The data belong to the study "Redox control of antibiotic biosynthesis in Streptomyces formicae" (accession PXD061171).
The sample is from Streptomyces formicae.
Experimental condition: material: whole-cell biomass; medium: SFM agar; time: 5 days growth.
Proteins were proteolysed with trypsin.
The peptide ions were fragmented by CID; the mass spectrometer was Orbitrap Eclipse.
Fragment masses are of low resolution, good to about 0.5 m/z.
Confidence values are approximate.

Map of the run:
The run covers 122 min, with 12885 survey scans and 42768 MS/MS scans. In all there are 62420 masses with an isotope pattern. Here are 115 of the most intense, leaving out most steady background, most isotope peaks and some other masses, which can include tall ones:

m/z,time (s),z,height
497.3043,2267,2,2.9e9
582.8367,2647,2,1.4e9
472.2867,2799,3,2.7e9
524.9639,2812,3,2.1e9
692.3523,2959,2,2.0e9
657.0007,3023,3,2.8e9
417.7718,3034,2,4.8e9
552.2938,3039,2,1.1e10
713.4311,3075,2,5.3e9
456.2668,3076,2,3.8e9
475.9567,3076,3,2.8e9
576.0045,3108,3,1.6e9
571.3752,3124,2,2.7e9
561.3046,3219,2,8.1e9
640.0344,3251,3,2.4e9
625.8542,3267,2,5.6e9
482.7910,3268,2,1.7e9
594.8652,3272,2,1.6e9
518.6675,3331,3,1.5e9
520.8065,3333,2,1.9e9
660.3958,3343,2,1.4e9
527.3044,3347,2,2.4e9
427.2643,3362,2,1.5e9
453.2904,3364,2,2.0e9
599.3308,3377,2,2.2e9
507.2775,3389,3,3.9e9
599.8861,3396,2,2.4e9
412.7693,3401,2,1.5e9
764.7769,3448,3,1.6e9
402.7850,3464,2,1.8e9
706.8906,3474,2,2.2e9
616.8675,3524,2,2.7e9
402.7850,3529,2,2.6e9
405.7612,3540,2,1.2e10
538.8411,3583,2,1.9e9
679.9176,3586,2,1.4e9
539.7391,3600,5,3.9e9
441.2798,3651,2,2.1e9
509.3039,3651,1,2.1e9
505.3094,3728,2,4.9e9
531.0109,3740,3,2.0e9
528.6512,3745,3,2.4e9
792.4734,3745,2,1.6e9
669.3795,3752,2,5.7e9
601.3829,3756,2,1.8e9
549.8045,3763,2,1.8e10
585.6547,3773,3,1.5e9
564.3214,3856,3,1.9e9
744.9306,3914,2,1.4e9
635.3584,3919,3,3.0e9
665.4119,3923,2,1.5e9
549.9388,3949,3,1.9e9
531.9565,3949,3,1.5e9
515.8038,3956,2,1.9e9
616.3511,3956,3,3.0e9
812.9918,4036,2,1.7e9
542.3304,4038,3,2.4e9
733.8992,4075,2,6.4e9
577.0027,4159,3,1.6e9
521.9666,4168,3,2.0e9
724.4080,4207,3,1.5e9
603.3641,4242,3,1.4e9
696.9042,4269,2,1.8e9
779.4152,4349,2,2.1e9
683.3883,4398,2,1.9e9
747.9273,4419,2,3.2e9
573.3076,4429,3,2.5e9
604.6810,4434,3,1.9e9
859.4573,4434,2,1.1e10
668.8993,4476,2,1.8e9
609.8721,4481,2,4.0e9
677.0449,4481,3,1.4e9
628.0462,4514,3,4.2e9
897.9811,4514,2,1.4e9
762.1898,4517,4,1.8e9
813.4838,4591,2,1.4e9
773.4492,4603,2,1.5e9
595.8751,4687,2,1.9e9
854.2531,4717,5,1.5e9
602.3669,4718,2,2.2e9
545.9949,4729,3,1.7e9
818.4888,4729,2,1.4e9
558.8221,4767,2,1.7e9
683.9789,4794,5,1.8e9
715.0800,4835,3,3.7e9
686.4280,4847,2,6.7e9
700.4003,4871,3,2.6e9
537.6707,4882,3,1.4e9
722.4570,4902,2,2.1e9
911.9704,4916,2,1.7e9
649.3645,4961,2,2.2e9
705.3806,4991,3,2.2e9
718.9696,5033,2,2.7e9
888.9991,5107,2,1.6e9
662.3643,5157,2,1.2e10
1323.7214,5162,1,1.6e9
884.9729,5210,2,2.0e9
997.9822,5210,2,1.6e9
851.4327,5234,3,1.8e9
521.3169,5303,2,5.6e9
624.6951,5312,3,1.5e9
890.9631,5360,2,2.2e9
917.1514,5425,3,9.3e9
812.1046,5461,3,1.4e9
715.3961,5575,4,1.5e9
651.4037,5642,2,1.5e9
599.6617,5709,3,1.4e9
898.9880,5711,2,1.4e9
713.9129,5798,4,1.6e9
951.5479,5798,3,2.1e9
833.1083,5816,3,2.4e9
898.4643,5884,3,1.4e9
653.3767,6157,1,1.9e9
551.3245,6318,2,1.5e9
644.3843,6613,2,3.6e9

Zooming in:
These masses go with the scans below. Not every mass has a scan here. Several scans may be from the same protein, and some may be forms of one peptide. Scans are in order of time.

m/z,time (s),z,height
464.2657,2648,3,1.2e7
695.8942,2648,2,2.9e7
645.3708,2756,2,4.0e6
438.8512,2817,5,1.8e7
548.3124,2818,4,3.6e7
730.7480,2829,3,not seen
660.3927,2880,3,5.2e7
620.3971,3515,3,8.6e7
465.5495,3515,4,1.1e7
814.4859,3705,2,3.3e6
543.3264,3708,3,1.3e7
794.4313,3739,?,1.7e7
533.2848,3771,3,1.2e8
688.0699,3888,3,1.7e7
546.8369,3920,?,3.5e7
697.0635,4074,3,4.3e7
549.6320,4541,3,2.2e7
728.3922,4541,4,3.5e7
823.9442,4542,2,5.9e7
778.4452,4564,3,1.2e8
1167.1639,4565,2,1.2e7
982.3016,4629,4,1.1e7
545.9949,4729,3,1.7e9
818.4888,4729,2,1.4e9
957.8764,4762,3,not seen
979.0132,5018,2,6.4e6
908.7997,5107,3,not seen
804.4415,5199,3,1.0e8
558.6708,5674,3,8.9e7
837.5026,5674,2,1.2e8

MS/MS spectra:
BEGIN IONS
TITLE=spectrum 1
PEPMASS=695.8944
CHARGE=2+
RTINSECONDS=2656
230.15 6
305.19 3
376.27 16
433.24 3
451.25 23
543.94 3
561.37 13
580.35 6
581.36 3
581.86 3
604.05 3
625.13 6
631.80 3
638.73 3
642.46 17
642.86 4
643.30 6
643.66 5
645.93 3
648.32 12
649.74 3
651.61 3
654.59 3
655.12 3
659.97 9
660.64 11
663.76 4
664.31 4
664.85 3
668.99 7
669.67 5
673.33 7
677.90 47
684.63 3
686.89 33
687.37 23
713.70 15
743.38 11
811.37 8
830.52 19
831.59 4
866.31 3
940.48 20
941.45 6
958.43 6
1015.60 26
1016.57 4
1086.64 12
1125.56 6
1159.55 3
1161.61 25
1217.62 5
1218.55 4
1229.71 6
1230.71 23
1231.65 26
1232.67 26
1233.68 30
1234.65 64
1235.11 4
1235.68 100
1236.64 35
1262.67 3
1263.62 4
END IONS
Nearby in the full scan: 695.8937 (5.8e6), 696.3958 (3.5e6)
Peptide: [TMTpro]-AGQSYEK[TMTpro] - high, 99%
Protein: Peptidase S8/S53 domain-containing protein (KY5_5080, A0A291QEW0)
Interpreted peaks: precursor-H2O++ = 686.89, y6 = 1015.60, y1 = 451.25, b6 = 940.48, y4 = 830.52, b1 = 376.27, b3 = 561.37, b4 = 648.32, y3 = 743.38, b5 = 811.37, y5 = 958.43, y2 = 580.35, y6 13C = 1016.57, y4 13C = 831.59, y2 13C = 581.36

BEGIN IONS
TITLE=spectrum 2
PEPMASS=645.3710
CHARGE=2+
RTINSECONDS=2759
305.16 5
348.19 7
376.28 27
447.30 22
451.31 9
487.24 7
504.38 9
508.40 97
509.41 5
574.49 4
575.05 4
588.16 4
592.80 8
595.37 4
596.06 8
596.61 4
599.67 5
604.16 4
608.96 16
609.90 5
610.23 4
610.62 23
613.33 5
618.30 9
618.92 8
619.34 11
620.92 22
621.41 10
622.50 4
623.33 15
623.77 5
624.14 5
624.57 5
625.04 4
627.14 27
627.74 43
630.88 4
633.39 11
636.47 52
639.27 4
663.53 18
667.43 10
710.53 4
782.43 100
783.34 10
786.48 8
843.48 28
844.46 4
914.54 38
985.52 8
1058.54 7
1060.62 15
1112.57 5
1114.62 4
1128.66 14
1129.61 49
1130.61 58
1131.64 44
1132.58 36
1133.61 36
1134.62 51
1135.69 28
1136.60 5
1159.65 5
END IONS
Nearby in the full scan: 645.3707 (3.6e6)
Peptide: [TMTpro]-AAGYDGK[TMTpro] - high, 99%
Protein: Peptidase S8/S53 domain-containing protein (KY5_5080, A0A291QEW0)
Interpreted peaks: b5 = 782.43, y2 = 508.40, precursor-H2O++ = 636.47, y6 = 914.54, y5 = 843.48, b1 = 376.28, b2 = 447.30, y3 = 623.33, b5 13C = 783.34, b4 = 667.43, b3 = 504.38, y1 = 451.31, y4 = 786.48, a1 = 348.19, y2 13C = 509.41, y5 13C = 844.46

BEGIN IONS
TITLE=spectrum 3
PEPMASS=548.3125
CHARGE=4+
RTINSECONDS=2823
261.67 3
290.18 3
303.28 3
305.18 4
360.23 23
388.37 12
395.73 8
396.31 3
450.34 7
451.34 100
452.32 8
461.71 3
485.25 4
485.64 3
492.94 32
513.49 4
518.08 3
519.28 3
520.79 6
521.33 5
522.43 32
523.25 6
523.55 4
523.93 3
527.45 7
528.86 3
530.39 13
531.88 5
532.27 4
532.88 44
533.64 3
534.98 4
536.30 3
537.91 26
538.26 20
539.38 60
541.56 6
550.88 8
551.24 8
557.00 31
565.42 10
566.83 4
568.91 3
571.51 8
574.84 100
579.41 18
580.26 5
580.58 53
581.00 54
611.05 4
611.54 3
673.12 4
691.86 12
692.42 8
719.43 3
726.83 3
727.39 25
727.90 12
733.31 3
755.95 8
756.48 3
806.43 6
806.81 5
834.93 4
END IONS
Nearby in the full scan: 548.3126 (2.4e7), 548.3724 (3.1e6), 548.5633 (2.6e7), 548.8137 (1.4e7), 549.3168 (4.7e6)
Peptide: [TMTpro]-FGHGTHVASIAAGTGAK[TMTpro] - high, 99%
Protein: Peptidase S8/S53 domain-containing protein (KY5_5080, A0A291QEW0)
Interpreted peaks: y1 = 451.34, b16+++ = 581.00, y16+++ = 580.58, y2 = 522.43, b12++ = 727.39, b14+++ = 538.26, y3 = 579.41, b11++ = 691.86, y2 13C = 523.25, y3 13C = 580.26

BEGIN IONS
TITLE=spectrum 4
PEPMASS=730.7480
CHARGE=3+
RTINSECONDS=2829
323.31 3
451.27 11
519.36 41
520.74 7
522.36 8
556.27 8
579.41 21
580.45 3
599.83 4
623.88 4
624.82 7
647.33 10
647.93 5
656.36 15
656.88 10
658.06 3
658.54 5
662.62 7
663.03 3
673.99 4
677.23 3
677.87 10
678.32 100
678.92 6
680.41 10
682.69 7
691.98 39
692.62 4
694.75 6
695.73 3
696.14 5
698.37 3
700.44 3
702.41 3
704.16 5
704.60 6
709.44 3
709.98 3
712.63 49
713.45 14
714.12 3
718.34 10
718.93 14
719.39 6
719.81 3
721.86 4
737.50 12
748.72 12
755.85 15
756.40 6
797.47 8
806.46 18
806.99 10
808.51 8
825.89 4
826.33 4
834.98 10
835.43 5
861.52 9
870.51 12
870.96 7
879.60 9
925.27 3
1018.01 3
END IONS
Same neutral mass as scan 3, in a different charge state and at about the same time. The peaks in common include that scan's b11++, y1, y2 and y3.
Peptide: [TMTpro]-FGHGTHVASIAAGTGAK[TMTpro] - high, 99%
Protein: Peptidase S8/S53 domain-containing protein (KY5_5080, A0A291QEW0)
Interpreted peaks: b11++ = 691.98, y3 = 579.41, b14++ = 806.46, b10++ = 656.36, b13++ = 755.85, y5 = 737.50, y1 = 451.27, b15++ = 834.98, b10-H2O++ = 647.33, b12-H2O++ = 718.34, y4 = 680.41, y7 = 879.60, b14-H2O++ = 797.47, y6 = 808.51, y2 = 522.36, b9++ = 599.83, y3 13C = 580.45

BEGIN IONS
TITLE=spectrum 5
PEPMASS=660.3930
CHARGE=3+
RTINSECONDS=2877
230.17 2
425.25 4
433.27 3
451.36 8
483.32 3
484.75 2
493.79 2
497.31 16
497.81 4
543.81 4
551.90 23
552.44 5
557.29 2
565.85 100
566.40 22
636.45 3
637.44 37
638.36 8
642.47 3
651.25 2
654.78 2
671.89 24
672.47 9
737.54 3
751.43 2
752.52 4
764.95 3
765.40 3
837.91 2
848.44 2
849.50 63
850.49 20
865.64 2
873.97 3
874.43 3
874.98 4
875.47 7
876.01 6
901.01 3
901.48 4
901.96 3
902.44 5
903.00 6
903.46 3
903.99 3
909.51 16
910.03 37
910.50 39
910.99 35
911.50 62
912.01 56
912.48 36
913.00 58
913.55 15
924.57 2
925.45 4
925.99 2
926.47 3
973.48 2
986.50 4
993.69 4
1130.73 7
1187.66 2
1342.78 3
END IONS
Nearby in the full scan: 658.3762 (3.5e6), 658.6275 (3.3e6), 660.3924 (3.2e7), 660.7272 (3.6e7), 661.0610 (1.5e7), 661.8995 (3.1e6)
Peptide: [TMTpro]-K[TMTpro]QQHPDWK[TMTpro] - high, 99%
Protein: Peptidase S8/S53 domain-containing protein (KY5_5080, A0A291QEW0)
Interpreted peaks: b4++ = 565.85, y4 = 849.50, y2 = 637.44, b6++ = 671.89, y4 13C = 850.49, b3++ = 497.31, y1 = 451.36, y2 13C = 638.36, b4 = 1130.73, y3 = 752.52, y5 = 986.50, b3 = 993.69, y4++ = 425.25, b1 = 737.54, b7++ = 764.95, b6 = 1342.78, b2 = 865.64, y5++ = 493.79

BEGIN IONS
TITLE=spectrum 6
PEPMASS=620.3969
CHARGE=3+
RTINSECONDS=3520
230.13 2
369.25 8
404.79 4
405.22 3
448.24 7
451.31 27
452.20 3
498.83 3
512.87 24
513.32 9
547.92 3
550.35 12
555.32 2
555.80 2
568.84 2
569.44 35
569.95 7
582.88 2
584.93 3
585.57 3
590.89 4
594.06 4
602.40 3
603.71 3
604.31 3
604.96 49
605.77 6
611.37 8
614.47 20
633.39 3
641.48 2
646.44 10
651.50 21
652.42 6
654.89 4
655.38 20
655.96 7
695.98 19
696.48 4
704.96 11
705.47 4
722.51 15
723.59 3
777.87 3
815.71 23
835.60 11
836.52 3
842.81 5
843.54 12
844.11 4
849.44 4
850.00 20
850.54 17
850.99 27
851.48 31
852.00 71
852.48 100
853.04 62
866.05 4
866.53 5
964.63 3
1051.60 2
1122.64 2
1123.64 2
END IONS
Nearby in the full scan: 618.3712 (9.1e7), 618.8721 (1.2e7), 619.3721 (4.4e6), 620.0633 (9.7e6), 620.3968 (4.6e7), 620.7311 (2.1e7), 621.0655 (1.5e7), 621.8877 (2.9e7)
Peptide: [TMTpro]-K[TMTpro]ASELATVK[TMTpro] - high, 99%
Protein: Peptidase S8/S53 domain-containing protein (KY5_5080, A0A291QEW0)
Interpreted peaks: b6++ = 604.96, b5++ = 569.44, y1 = 451.31, b4++ = 512.87, y3 = 651.50, precursor-H2O+++ = 614.47, b7++ = 655.38, b8-H2O++ = 695.98, y4 = 722.51, y2 = 550.35, b8++ = 704.96, y5 = 835.60, b7-H2O++ = 646.44, b1++ = 369.25, y3 13C = 652.42, b2++ = 404.79, y4 13C = 723.59, y5 13C = 836.52, y6 = 964.63, y1 13C = 452.20, y7 = 1051.60, y8 = 1122.64

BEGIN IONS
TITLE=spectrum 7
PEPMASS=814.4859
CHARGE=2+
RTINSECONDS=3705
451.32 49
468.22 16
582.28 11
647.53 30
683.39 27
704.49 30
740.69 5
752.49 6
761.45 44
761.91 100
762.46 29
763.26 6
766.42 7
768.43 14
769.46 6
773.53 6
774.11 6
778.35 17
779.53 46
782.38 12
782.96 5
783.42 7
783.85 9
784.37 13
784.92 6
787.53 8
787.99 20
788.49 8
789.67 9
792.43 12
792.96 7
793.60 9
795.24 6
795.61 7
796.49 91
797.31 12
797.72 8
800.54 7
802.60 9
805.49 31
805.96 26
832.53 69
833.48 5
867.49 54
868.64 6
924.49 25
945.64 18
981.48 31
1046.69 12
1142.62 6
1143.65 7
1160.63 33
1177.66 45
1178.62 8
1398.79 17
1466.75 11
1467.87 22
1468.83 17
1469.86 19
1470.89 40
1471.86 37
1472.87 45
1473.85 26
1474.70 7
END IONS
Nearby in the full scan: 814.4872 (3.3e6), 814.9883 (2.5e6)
Peptide: [TMTpro]-YNTIAGGPVK[TMTpro] - high, 99%
Protein: Peptidase S8/S53 domain-containing protein (KY5_5080, A0A291QEW0)
Interpreted peaks: b4 = 796.49, y6 = 832.53, b5 = 867.49, y1 = 451.32, b9 = 1177.66, y5 = 761.45, y9 = 1160.63, b7 = 981.48, precursor-H2O++ = 805.49, y3 = 647.53, y4 = 704.49, b3 = 683.39, b6 = 924.49, y7 = 945.64, b4-H2O = 778.35, b1 = 468.22, a4 = 768.43, y8 = 1046.69, b4 13C = 797.31, b2 = 582.28, b9 13C = 1178.62, y9-NH3 = 1143.65, b5 13C = 868.64, y9-H2O = 1142.62, y6 13C = 833.48

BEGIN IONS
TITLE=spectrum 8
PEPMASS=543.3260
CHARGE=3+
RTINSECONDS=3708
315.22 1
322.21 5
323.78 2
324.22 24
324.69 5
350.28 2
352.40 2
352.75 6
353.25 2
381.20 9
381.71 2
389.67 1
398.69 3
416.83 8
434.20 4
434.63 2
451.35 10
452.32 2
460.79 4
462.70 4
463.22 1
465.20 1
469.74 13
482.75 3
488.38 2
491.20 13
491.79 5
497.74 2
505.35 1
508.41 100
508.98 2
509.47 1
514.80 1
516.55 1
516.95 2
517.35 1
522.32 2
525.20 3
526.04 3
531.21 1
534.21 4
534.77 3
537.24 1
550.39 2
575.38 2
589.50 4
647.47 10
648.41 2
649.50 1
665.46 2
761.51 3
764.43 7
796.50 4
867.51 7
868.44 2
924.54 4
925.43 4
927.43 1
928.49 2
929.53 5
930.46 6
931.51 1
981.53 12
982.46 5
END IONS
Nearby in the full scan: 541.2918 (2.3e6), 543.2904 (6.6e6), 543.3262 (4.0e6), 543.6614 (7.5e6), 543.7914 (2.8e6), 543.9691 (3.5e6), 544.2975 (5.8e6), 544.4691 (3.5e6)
The same neutral mass as scan 7, in a different charge state and at about the same time. The peaks in common include that scan's b4, b5, b6, b7, y1, y3 and y5.
Peptide: [TMTpro]-YNTIAGGPVK[TMTpro] - high, 99%
Protein: Peptidase S8/S53 domain-containing protein (KY5_5080, A0A291QEW0)
Interpreted peaks: y3++ = 324.22, b7++ = 491.20, b7 = 981.53, y1 = 451.35, y3 = 647.47, y5++ = 381.20, y6++ = 416.83, b5 = 867.51, y4++ = 352.75, b7 13C = 982.46, b9++ = 589.50, b6 = 924.54, b4 = 796.50, y5 = 761.51, y3 13C = 648.41, b5 13C = 868.44, y1 13C = 452.32

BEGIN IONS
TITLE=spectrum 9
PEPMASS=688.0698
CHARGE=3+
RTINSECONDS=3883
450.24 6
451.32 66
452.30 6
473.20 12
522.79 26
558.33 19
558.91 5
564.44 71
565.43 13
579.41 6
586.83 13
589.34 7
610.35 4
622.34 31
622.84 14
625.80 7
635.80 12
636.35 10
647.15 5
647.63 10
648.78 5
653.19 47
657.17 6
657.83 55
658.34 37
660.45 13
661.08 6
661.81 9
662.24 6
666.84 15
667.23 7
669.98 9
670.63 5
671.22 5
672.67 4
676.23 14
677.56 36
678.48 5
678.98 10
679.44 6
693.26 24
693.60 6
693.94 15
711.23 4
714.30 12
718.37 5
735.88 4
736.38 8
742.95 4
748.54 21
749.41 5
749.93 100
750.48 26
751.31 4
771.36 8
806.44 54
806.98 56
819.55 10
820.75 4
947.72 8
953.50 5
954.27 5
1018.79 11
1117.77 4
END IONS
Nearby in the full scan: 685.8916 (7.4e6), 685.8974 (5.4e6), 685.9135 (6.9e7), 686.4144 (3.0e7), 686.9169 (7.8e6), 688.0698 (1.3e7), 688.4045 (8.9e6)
Peptide: [TMTpro]-SM[Oxidation]ATPHVAGAAAILK[TMTpro] - high, 99%
Protein: Peptidase S8/S53 domain-containing protein (KY5_5080, A0A291QEW0)
Interpreted peaks: b13++ = 749.93, y2 = 564.44, y1 = 451.32, b11++ = 657.83, b14++ = 806.44, y3 = 677.56, b10++ = 622.34, b7++ = 522.79, b12++ or b4-H2O = 693.26, y4 = 748.54, b8++ = 558.33, b9++ = 586.83, y3-NH3 = 660.45, y2 13C = 565.43, b6++ = 473.20, y8 = 1018.79, y5 = 819.55, y7 = 947.72, y1 13C = 452.30, y3 13C = 678.48, y4 13C = 749.41, y9 = 1117.77, y5 13C = 820.75, b3 = 610.35

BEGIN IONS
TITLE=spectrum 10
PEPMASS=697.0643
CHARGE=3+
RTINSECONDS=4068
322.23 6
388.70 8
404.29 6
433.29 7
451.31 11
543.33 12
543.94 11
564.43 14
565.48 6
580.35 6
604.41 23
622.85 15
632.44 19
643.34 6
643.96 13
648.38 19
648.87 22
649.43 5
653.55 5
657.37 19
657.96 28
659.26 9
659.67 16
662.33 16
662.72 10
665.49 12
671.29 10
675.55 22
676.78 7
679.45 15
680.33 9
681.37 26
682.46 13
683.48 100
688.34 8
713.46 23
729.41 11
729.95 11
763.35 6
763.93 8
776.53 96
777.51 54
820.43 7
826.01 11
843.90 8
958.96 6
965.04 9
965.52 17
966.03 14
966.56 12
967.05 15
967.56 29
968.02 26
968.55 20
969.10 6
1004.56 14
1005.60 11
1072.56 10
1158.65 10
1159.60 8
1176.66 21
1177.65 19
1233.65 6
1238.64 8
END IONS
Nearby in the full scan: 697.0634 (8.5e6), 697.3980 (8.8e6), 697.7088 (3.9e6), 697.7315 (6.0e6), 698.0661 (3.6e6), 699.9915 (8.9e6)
Peptide: [TMTpro]-VLDTGVDATHPDLK[TMTpro] - high, 99%
Protein: Peptidase S8/S53 domain-containing protein (KY5_5080, A0A291QEW0)
Interpreted peaks: y4 = 776.53, y4 13C = 777.51, a3 = 604.41, b9 = 1176.66, b3 = 632.44, b10++ = 657.37, b9 13C = 1177.65, b10-H2O++ = 648.38, y3 = 679.45, b7 = 1004.56, y2 = 564.43, y7++ = 543.33, y1 = 451.31, y11++ = 729.41, b7 13C = 1005.60, b9-H2O = 1158.65, b9-H2O 13C = 1159.60, y4++ = 388.70, b13++ = 820.43, y1-H2O = 433.29, b12++ = 763.35, y2 13C = 565.48, b1 = 404.29

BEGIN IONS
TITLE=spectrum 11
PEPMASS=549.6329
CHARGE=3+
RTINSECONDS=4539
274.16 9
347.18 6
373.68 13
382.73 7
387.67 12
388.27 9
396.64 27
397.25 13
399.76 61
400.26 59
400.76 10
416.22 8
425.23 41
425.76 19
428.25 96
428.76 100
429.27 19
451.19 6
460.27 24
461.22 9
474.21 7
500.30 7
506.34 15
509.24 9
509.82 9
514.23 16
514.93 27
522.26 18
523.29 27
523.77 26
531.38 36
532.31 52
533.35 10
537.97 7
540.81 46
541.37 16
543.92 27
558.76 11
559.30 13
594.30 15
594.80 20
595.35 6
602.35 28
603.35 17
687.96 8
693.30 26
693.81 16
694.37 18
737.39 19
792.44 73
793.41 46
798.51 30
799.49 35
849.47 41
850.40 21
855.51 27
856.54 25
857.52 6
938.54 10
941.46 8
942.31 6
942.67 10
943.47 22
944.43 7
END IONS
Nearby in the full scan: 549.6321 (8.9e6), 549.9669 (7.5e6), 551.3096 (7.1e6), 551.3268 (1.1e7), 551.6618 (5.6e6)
Peptide: [TMTpro]-SEDGVGPVAAWVR - high, 99%
Protein: Urease accessory protein UreG (ureG, A0A291Q0X2)
Interpreted peaks: y8++ = 428.25, b5 = 792.44, y7++ = 399.76, b5 13C = 793.41, b6 = 849.47, b6++ = 425.23, y4 = 531.38, y7 = 798.51, y5 = 602.35, precursor-H2O+++ = 543.92, y8 = 855.51, b8++ = 523.29, b4 = 693.30, y3 = 460.27, b6 13C = 850.40, b10++ = 594.80, y10++ = 506.34, b9++ = 558.76, y3 13C = 461.22, y2 = 274.16, b6-H2O++ = 416.22, b4++ = 347.18

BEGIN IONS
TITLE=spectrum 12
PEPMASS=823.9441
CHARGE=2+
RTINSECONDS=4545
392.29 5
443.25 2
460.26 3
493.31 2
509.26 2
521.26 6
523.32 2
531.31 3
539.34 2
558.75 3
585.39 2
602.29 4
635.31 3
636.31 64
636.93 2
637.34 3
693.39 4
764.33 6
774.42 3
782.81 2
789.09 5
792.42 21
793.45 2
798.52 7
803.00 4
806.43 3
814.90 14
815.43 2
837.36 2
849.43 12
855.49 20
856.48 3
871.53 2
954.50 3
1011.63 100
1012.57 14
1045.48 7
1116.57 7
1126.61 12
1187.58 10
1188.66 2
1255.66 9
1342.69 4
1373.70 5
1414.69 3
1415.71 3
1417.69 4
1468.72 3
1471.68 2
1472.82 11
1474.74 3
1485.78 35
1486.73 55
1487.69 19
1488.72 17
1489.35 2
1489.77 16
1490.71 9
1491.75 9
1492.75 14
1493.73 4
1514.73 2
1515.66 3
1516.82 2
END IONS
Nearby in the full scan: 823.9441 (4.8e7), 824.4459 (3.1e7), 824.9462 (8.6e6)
Same neutral mass as scan 11, in a different charge state and at about the same time. The peaks in common include that scan's b4, b5, b6, y3, y4, y5, y7 and y8.
Peptide: [TMTpro]-SEDGVGPVAAWVR - high, 99%
Protein: Urease accessory protein UreG (ureG, A0A291Q0X2)
Interpreted peaks: y10 = 1011.63, b3 = 636.31, b5 = 792.42, y8 = 855.49, y10 13C = 1012.57, precursor-H2O++ = 814.90, y11 = 1126.61, b6 = 849.43, b12 = 1472.82, b10 = 1187.58, y12 = 1255.66, b9 = 1116.57, b8 = 1045.48, y7 = 798.52, b2 = 521.26, a5 = 764.33, b1 = 392.29, b11 = 1373.70, y5 = 602.29, b4 = 693.39, y8 13C = 856.48, y4 = 531.31, y3 = 460.26, y9 = 954.50, b5-H2O = 774.42, y3-NH3 = 443.25, b5 13C = 793.45, a2 = 493.31, b10 13C = 1188.66

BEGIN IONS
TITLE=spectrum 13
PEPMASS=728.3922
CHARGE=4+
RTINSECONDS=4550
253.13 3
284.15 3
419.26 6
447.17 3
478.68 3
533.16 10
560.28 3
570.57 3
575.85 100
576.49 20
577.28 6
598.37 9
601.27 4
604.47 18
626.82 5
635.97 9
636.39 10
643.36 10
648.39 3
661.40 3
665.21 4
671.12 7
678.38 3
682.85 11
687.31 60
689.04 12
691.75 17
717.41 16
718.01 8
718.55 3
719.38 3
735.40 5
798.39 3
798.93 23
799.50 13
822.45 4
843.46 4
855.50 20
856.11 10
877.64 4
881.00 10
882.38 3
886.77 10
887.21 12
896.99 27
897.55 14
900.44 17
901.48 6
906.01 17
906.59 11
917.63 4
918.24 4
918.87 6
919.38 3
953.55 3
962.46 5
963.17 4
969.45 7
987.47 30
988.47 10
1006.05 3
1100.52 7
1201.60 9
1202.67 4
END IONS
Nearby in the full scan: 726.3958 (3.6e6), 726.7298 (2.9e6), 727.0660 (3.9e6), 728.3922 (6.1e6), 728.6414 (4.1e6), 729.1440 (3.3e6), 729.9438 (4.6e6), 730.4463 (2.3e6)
Peptide: [TMTpro]-EVGQK[TMTpro]PEGYLTISGTSMATPHV - high, 99%
Protein: Peptidase S8/S53 domain-containing protein (KY5_5080, A0A291QEW0)
Interpreted peaks: b5++ = 575.85, y10 = 987.47, b11-H2O++ = 896.99, b9++ = 798.93, b10++ = 855.50, b11++ = 906.01, y9 = 900.44, b8++ = 717.41, b7++ = 689.04, y10 13C = 988.47, b2 = 533.16, y17++ = 881.00, y12 = 1201.60, y11 = 1100.52, y10-H2O = 969.45, y9 13C = 901.48, y12++ = 601.27, y8 = 843.46, y12 13C = 1202.67, y9-H2O = 882.38, b13++ = 1006.05

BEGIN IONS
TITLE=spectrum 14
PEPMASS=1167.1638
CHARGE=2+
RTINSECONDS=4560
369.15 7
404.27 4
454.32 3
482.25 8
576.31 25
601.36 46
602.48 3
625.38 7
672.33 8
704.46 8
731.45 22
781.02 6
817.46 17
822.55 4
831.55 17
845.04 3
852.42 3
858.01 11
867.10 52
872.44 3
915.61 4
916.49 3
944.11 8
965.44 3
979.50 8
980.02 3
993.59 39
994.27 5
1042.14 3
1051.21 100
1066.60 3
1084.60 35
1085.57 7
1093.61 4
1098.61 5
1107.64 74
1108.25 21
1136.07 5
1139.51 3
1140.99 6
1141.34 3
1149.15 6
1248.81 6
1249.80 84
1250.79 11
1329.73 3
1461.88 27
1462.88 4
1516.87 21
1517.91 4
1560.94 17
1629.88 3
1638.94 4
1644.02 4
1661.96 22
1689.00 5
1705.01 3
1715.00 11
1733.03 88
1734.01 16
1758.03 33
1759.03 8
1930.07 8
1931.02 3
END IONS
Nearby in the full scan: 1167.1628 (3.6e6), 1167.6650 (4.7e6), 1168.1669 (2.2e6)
Peptide: [TMTpro]-VGDGAIK[TMTpro]PDVTAPGVDIT - high, 99%
Protein: Peptidase S8/S53 domain-containing protein (KY5_5080, A0A291QEW0)
Interpreted peaks: b16++ = 1051.21, b12 = 1733.03, b7 = 1249.80, b17++ = 1107.64, b12++ = 867.10, y6 = 601.36, b15++ = 993.59, y11 = 1084.60, y15 = 1758.03, b9 = 1461.88, b3 = 576.31, b9++ = 731.45, b11 = 1661.96, y12 = 1516.87, b6 = 817.46, b10 = 1560.94, b11++ = 831.55, b12 13C = 1734.01, b12-H2O++ = 858.01, b12-H2O = 1715.00, b7 13C = 1250.79, y7 = 672.33, y17 = 1930.07, y15 13C = 1759.03, b14++ = 944.11, b5 = 704.46, y11 13C = 1085.57, b10++ = 781.02, b1 = 404.27, b9 13C = 1462.88, b11-H2O = 1644.02, y12 13C = 1517.91, b13++ = 915.61, y9 = 872.44, a12 = 1705.01, b8-NH3 = 1329.73, y6 13C = 602.48, y11-H2O = 1066.60, y17 13C = 1931.02, y13 = 1629.88

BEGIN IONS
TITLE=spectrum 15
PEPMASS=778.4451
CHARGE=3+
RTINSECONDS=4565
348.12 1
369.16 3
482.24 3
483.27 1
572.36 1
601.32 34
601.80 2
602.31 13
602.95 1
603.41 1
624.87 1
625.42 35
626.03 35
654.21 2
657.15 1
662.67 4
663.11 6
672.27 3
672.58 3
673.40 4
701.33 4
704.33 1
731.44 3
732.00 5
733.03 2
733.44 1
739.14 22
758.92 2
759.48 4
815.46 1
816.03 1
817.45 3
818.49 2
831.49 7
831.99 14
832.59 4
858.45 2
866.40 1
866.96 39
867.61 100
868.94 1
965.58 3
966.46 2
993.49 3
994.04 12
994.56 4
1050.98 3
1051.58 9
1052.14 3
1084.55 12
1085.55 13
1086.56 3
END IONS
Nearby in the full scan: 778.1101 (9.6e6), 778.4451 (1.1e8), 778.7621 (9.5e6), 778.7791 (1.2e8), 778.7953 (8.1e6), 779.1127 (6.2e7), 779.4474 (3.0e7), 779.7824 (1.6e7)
Same neutral mass as scan 14, in a different charge state and at about the same time. Shared peaks include scan 14's b9++, b11++, b12++, b15++, b16++, y6, y7 and y11.
Peptide: [TMTpro]-VGDGAIK[TMTpro]PDVTAPGVDIT - high, 99%
Protein: Peptidase S8/S53 domain-containing protein (KY5_5080, A0A291QEW0)
Interpreted peaks: b12++ = 866.96, b7++ = 625.42, y6 = 601.32, y11 = 1084.55, b15++ = 994.04, b16++ = 1051.58, b11++ = 831.49, b6 = 817.45, b9++ = 731.44, y7 = 672.27, y17++ = 965.58, y12++ = 758.92, b6 13C = 818.49

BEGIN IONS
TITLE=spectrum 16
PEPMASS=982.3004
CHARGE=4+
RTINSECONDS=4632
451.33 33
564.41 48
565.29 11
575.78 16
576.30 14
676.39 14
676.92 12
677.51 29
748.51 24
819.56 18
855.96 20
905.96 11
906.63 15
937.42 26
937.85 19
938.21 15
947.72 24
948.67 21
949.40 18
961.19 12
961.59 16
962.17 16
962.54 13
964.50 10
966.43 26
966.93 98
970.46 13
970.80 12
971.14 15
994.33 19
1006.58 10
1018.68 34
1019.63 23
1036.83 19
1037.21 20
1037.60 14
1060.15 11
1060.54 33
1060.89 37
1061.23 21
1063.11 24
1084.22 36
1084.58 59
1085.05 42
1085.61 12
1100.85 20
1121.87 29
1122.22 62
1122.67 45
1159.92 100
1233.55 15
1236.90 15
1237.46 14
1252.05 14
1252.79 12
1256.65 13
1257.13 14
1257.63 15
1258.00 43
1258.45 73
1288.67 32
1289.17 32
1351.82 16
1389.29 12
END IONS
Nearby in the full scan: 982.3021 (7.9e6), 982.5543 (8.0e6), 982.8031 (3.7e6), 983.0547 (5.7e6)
Against scan 9, this peptide measures about 1863.98 Da heavier. The peaks in common include that scan's y1, y2, y3, y4, y5, y7 and y8.
Peptide: [TMTpro]-EVGQK[TMTpro]PEGYLTISGTSM[Oxidation]ATPHVAGAAAILK[TMTpro] - high, 99%
Protein: Peptidase S8/S53 domain-containing protein (KY5_5080, A0A291QEW0)
Interpreted peaks: y2 = 564.41, b15++ = 1085.05, b27+++ = 1084.22, y8 = 1018.68, b26+++ = 1060.54, y1 = 451.33, b19++ = 1288.67, y3 = 677.51, y4 = 748.51, y7 = 947.72, y8 13C = 1019.63, y5 = 819.56, b5++ = 575.78, y11 = 1351.82, y11++ = 676.39, b11++ = 905.96, y2 13C = 565.29

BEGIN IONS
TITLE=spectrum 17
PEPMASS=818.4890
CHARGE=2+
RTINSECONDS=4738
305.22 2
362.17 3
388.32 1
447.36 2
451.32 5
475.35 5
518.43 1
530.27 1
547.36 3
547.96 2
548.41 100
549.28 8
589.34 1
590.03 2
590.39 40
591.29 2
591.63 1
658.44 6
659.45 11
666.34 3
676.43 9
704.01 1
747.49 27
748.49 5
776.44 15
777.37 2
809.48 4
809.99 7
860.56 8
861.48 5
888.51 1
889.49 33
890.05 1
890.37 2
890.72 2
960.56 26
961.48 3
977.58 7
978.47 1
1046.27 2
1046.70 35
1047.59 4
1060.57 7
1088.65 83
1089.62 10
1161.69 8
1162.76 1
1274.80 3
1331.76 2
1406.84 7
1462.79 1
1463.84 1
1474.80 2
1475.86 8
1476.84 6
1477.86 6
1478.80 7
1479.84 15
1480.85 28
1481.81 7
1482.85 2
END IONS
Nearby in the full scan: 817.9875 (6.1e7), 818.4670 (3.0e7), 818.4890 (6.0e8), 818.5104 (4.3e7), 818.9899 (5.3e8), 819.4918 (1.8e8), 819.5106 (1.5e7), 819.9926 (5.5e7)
Peptide: [TMTpro]-GIDWIAQPK[TMTpro] - high, 99%
Protein: Peptidase S8/S53 domain-containing protein (KY5_5080, A0A291QEW0)
Interpreted peaks: y2 = 548.41, b7 = 1088.65, b3 = 590.39, y6 = 1046.70, b5 = 889.49, y4 = 747.49, b6 = 960.56, b4 = 776.44, y3-NH3 = 659.45, b7 13C = 1089.62, y3 = 676.43, y7 = 1161.69, y5 = 860.56, y2 13C = 549.28, a7 = 1060.57, y3-H2O = 658.44, y1 = 451.32, b2 = 475.35, y6 13C = 1047.59, precursor-H2O++ = 809.48, b6 13C = 961.48, b1 = 362.17, y8 = 1274.80, b4 13C = 777.37, a2 = 447.36, b3 13C = 591.29, y7 13C = 1162.76

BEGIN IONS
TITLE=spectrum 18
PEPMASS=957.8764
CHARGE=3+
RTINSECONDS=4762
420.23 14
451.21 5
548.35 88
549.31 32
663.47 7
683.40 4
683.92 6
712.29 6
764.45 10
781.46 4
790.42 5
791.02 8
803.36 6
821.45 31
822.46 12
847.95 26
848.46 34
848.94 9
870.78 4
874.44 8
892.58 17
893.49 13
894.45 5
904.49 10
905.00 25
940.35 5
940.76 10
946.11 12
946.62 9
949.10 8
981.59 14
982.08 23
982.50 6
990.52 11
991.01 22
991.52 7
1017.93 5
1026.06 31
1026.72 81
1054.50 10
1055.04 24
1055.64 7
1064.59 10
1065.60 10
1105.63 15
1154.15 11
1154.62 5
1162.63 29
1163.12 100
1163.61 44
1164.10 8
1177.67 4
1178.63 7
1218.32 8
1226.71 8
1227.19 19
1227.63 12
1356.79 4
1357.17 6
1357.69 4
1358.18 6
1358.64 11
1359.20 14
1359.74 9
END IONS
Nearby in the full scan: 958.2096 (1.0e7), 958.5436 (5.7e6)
Peptide: [TMTpro]-N[Deamidated]LGK[TMTpro]DEVTLDLTAAGTDPK[TMTpro] - fairly high, 95%
Protein: Peptidase S8/S53 domain-containing protein (KY5_5080, A0A291QEW0)
Interpreted peaks: b17++ = 1163.12, y2 = 548.35, b10++ = 848.46, y2 13C = 549.31, y5 = 821.45, b14++ = 1026.06, b11++ = 905.00, b15++ = 1055.04, b13++ = 991.01, y18++ = 1227.19, y6 = 892.58, b13-H2O++ = 981.59, b1 = 420.23, y5 13C = 822.46, b12-H2O++ = 946.11, y4 = 764.45, y8 = 1064.59, y6-H2O = 874.44, y3 = 663.47, b9++ = 790.42, y1 = 451.21, b7++ = 683.40, b9-H2O++ = 781.46, y9 = 1177.67

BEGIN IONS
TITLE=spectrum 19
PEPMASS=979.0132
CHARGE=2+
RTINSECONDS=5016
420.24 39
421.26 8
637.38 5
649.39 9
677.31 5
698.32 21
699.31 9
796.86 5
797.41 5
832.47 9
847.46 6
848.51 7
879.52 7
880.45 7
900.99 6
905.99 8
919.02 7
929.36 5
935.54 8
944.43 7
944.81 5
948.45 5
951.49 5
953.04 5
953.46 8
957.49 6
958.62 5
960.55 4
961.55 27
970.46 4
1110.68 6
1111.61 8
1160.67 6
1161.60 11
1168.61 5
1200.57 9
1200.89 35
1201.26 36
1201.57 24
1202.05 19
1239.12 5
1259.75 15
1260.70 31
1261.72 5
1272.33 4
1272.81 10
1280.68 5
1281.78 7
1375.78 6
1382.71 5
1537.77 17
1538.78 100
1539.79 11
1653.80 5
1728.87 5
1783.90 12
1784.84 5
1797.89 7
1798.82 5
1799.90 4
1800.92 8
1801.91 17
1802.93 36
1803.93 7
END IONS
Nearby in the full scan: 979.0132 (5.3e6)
Peptide: [TMTpro]-N[Deamidated]YDVSLLGITGAGTDR - medium, 70%
Protein: Peptidase S8/S53 domain-containing protein (KY5_5080, A0A291QEW0), if the peptide is right
Interpreted peaks: a13 = 1538.78, b1 = 420.24, b3 = 698.32, y15 = 1537.77, y13 = 1259.75, b3 13C = 699.31, b1 13C = 421.26, y9 = 847.46, y12 = 1160.67, b7 = 1110.68, b4 = 797.41, y7 = 677.31, b9 = 1280.68, y10 = 960.55

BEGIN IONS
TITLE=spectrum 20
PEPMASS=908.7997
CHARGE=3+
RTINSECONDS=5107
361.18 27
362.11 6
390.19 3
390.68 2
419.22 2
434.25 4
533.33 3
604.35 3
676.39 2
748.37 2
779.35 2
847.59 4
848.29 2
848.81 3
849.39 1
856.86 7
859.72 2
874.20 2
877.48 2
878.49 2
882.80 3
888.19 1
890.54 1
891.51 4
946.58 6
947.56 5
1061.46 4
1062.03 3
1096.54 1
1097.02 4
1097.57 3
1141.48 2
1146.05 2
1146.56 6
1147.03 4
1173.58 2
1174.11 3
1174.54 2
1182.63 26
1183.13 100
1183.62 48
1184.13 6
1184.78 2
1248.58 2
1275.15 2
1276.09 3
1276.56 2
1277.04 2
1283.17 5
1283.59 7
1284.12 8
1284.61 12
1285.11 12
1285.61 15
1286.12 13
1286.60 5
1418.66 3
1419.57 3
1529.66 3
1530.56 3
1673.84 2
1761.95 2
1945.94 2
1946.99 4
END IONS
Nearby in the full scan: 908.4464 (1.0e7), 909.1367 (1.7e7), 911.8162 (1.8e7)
Peptide: [TMTpro]-EVASGVVPSALASAESADRFDWR - fairly high, 90%
Protein: HutD-family protein (KY5_8115c, A0A291QNM6)
Interpreted peaks: b10-H2O = 1183.62, y2 = 361.18, b21++ = 1182.63, b7 = 946.58, y2 13C = 362.11, b6 = 847.59, b1 = 434.25, y5++ = 390.19, b2 = 533.33, b3 = 604.35, y6-NH3 = 877.48, b18 = 1945.94, y6-NH3 13C = 878.49

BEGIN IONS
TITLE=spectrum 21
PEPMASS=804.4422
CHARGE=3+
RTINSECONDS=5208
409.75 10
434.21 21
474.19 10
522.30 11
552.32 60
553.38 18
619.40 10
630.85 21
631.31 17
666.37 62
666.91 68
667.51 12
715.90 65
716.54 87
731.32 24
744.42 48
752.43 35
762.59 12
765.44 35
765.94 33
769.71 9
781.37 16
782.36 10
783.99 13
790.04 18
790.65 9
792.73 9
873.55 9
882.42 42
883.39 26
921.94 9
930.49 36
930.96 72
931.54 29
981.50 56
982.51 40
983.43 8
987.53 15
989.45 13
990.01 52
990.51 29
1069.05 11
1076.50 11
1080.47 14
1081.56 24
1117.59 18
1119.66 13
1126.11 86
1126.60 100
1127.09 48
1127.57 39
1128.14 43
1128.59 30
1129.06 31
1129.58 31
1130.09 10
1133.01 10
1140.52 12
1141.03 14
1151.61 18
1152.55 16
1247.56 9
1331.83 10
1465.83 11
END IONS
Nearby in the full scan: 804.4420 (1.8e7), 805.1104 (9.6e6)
Peptide: [TMTpro]-ELRDELSLAVVTNDIYTR - high, 99%
Protein: Urease accessory protein UreG (ureG, A0A291Q0X2)
Interpreted peaks: b14++ = 930.96, b10++ = 715.90, b9++ = 666.37, y4 = 552.32, y8 = 981.50, y17++ = 990.01, y7 = 882.42, y8 13C = 982.51, b11++ = 765.44, b7-H2O = 1129.58, y7 13C = 883.39, b1 = 434.21, b8++ = 630.85, y10 = 1151.61, y4 13C = 553.38, y10 13C = 1152.55, y6 = 781.37, b15++ = 987.53, y9 = 1080.47, b16++ = 1069.05, b4++ = 409.75, b9 = 1331.83, b5++ = 474.19, y6 13C = 782.36

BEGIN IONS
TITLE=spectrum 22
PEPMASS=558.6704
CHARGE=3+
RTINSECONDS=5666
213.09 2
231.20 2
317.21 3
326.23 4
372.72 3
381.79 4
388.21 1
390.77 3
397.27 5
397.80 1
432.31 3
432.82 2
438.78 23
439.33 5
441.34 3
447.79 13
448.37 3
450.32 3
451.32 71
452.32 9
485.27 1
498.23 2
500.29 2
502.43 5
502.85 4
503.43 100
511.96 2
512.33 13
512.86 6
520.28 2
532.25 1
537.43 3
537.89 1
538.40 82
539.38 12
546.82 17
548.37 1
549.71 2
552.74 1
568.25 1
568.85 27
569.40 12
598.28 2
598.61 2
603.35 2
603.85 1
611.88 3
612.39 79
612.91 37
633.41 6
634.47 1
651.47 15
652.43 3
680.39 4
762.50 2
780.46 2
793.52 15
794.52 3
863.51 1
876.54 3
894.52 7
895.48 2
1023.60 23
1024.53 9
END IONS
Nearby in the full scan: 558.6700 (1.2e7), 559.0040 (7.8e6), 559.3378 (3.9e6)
Peptide: [TMTpro]-LFDITELSK[TMTpro] - high, 98%
Protein: Peptidase S8/S53 domain-containing protein (KY5_5080, A0A291QEW0)
Interpreted peaks: b6-H2O++ = 503.43, y2 = 538.40, b8++ = 612.39, y1 = 451.32, b7++ = 568.85, b5-H2O++ = 438.78, b6 = 1023.60, b4 = 793.52, y3 = 651.47, b6++ = 512.33, b5++ = 447.79, y2 13C = 539.38, b6 13C = 1024.53, y1 13C = 452.32, b5 = 894.52, y3-H2O = 633.41, b4++ = 397.27, y4-H2O++ = 381.79, b3 = 680.39, y3++ = 326.23, y5-H2O++ = 432.31, a2 = 537.43, b4 13C = 794.52, y4++ = 390.77, y5++ = 441.34, b5-H2O = 876.54, y4-H2O = 762.50, b5 13C = 895.48, y4 = 780.46, b8-H2O++ = 603.35, y3-H2O 13C = 634.47

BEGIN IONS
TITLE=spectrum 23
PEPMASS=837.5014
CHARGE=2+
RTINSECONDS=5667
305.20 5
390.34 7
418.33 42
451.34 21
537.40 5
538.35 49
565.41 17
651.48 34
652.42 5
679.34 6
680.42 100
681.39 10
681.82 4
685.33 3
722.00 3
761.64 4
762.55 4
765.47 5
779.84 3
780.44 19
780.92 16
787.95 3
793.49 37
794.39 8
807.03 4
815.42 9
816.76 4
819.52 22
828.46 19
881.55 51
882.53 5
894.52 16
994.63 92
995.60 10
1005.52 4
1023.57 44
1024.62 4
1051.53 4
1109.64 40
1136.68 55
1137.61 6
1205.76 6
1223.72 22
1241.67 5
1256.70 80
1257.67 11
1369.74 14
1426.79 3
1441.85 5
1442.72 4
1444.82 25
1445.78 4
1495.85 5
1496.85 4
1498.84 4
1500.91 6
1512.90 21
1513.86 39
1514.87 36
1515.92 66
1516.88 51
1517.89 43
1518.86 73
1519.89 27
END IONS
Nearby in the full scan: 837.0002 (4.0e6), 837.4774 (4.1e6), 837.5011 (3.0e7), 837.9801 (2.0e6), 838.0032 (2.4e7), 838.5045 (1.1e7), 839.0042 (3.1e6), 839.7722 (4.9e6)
The same neutral mass as scan 22, in a different charge state and at about the same time. The peaks in common include scan 22's b3, b4, b5, b6, y1, y2, y3 and y4.
Peptide: [TMTpro]-LFDITELSK[TMTpro] - high, 99%
Protein: Peptidase S8/S53 domain-containing protein (KY5_5080, A0A291QEW0)
Interpreted peaks: b3 = 680.42, y6 = 994.63, y8 = 1256.70, b7 = 1136.68, y5 = 881.55, y2 = 538.35, b6 = 1023.57, b1 = 418.33, y7 = 1109.64, b4 = 793.49, y3 = 651.48, b8 = 1223.72, y1 = 451.34, precursor-H2O++ = 828.46, y4 = 780.44, b2 = 565.41, b5 = 894.52, y8 13C = 1257.67, b3 13C = 681.39, y6 13C = 995.60, b4 13C = 794.39, a1 = 390.34, b8-H2O = 1205.76, b7 13C = 1137.61, a2 = 537.40, y5 13C = 882.53, a4 = 765.47, b6-H2O = 1005.52, b6 13C = 1024.62

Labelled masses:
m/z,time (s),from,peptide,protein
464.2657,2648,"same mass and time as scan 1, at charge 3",[TMTpro]-AGQSYEK[TMTpro],Peptidase S8/S53 domain-containing protein (A0A291QEW0)
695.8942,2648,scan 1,[TMTpro]-AGQSYEK[TMTpro],Peptidase S8/S53 domain-containing protein (A0A291QEW0)
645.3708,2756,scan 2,[TMTpro]-AAGYDGK[TMTpro],Peptidase S8/S53 domain-containing protein (A0A291QEW0)
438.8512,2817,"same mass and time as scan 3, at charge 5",[TMTpro]-FGHGTHVASIAAGTGAK[TMTpro],Peptidase S8/S53 domain-containing protein (A0A291QEW0)
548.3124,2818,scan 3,[TMTpro]-FGHGTHVASIAAGTGAK[TMTpro],Peptidase S8/S53 domain-containing protein (A0A291QEW0)
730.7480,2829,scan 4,[TMTpro]-FGHGTHVASIAAGTGAK[TMTpro],Peptidase S8/S53 domain-containing protein (A0A291QEW0)
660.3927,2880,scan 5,[TMTpro]-K[TMTpro]QQHPDWK[TMTpro],Peptidase S8/S53 domain-containing protein (A0A291QEW0)
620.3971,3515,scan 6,[TMTpro]-K[TMTpro]ASELATVK[TMTpro],Peptidase S8/S53 domain-containing protein (A0A291QEW0)
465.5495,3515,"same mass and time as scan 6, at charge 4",[TMTpro]-K[TMTpro]ASELATVK[TMTpro],Peptidase S8/S53 domain-containing protein (A0A291QEW0)
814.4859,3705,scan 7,[TMTpro]-YNTIAGGPVK[TMTpro],Peptidase S8/S53 domain-containing protein (A0A291QEW0)
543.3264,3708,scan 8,[TMTpro]-YNTIAGGPVK[TMTpro],Peptidase S8/S53 domain-containing protein (A0A291QEW0)
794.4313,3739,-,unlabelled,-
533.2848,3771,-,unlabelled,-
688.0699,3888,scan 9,[TMTpro]-SM[Oxidation]ATPHVAGAAAILK[TMTpro],Peptidase S8/S53 domain-containing protein (A0A291QEW0)
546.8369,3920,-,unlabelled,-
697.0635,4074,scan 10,[TMTpro]-VLDTGVDATHPDLK[TMTpro],Peptidase S8/S53 domain-containing protein (A0A291QEW0)
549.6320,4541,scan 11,[TMTpro]-SEDGVGPVAAWVR,ureG
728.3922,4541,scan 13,[TMTpro]-EVGQK[TMTpro]PEGYLTISGTSMATPHV,Peptidase S8/S53 domain-containing protein (A0A291QEW0)
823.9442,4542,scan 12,[TMTpro]-SEDGVGPVAAWVR,ureG
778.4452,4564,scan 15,[TMTpro]-VGDGAIK[TMTpro]PDVTAPGVDIT,Peptidase S8/S53 domain-containing protein (A0A291QEW0)
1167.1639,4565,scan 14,[TMTpro]-VGDGAIK[TMTpro]PDVTAPGVDIT,Peptidase S8/S53 domain-containing protein (A0A291QEW0)
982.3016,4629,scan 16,[TMTpro]-EVGQK[TMTpro]PEGYLTISGTSM[Oxidation]ATPHVAGAAAILK[TMTpro],Peptidase S8/S53 domain-containing protein (A0A291QEW0)
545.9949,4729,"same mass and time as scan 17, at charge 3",[TMTpro]-GIDWIAQPK[TMTpro],Peptidase S8/S53 domain-containing protein (A0A291QEW0)
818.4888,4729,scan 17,[TMTpro]-GIDWIAQPK[TMTpro],Peptidase S8/S53 domain-containing protein (A0A291QEW0)
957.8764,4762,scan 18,[TMTpro]-N[Deamidated]LGK[TMTpro]DEVTLDLTAAGTDPK[TMTpro],Peptidase S8/S53 domain-containing protein (A0A291QEW0)
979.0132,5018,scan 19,[TMTpro]-N[Deamidated]YDVSLLGITGAGTDR (uncertain),"Peptidase S8/S53 domain-containing protein (A0A291QEW0), if the peptide is right"
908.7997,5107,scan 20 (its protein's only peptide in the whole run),[TMTpro]-EVASGVVPSALASAESADRFDWR,HutD-family protein (A0A291QNM6) (rests on one peptide)
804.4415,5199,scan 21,[TMTpro]-ELRDELSLAVVTNDIYTR,ureG
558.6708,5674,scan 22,[TMTpro]-LFDITELSK[TMTpro],Peptidase S8/S53 domain-containing protein (A0A291QEW0)
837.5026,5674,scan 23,[TMTpro]-LFDITELSK[TMTpro],Peptidase S8/S53 domain-containing protein (A0A291QEW0)

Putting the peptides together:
- Scans 1, 2, 3, 4, 5, 6, 7, 8, 9, 10, 13, 14, 15, 16, 17, 18, 22 and 23: 14 peptides of Peptidase S8/S53 domain-containing protein (KY5_5080, A0A291QEW0). These scans cover residues 112-120, 224-230, 236-249, 268-284, 404-421, 433-469, 536-554, 689-697, 785-794, 805-813 and 896-902 of its 1115 residues. Scan 19 may belong here too.
- Scans 11, 12 and 21: 2 peptides of Urease accessory protein UreG (ureG, A0A291Q0X2). These scans cover residues 49-66 and 205-217 of its 227 residues.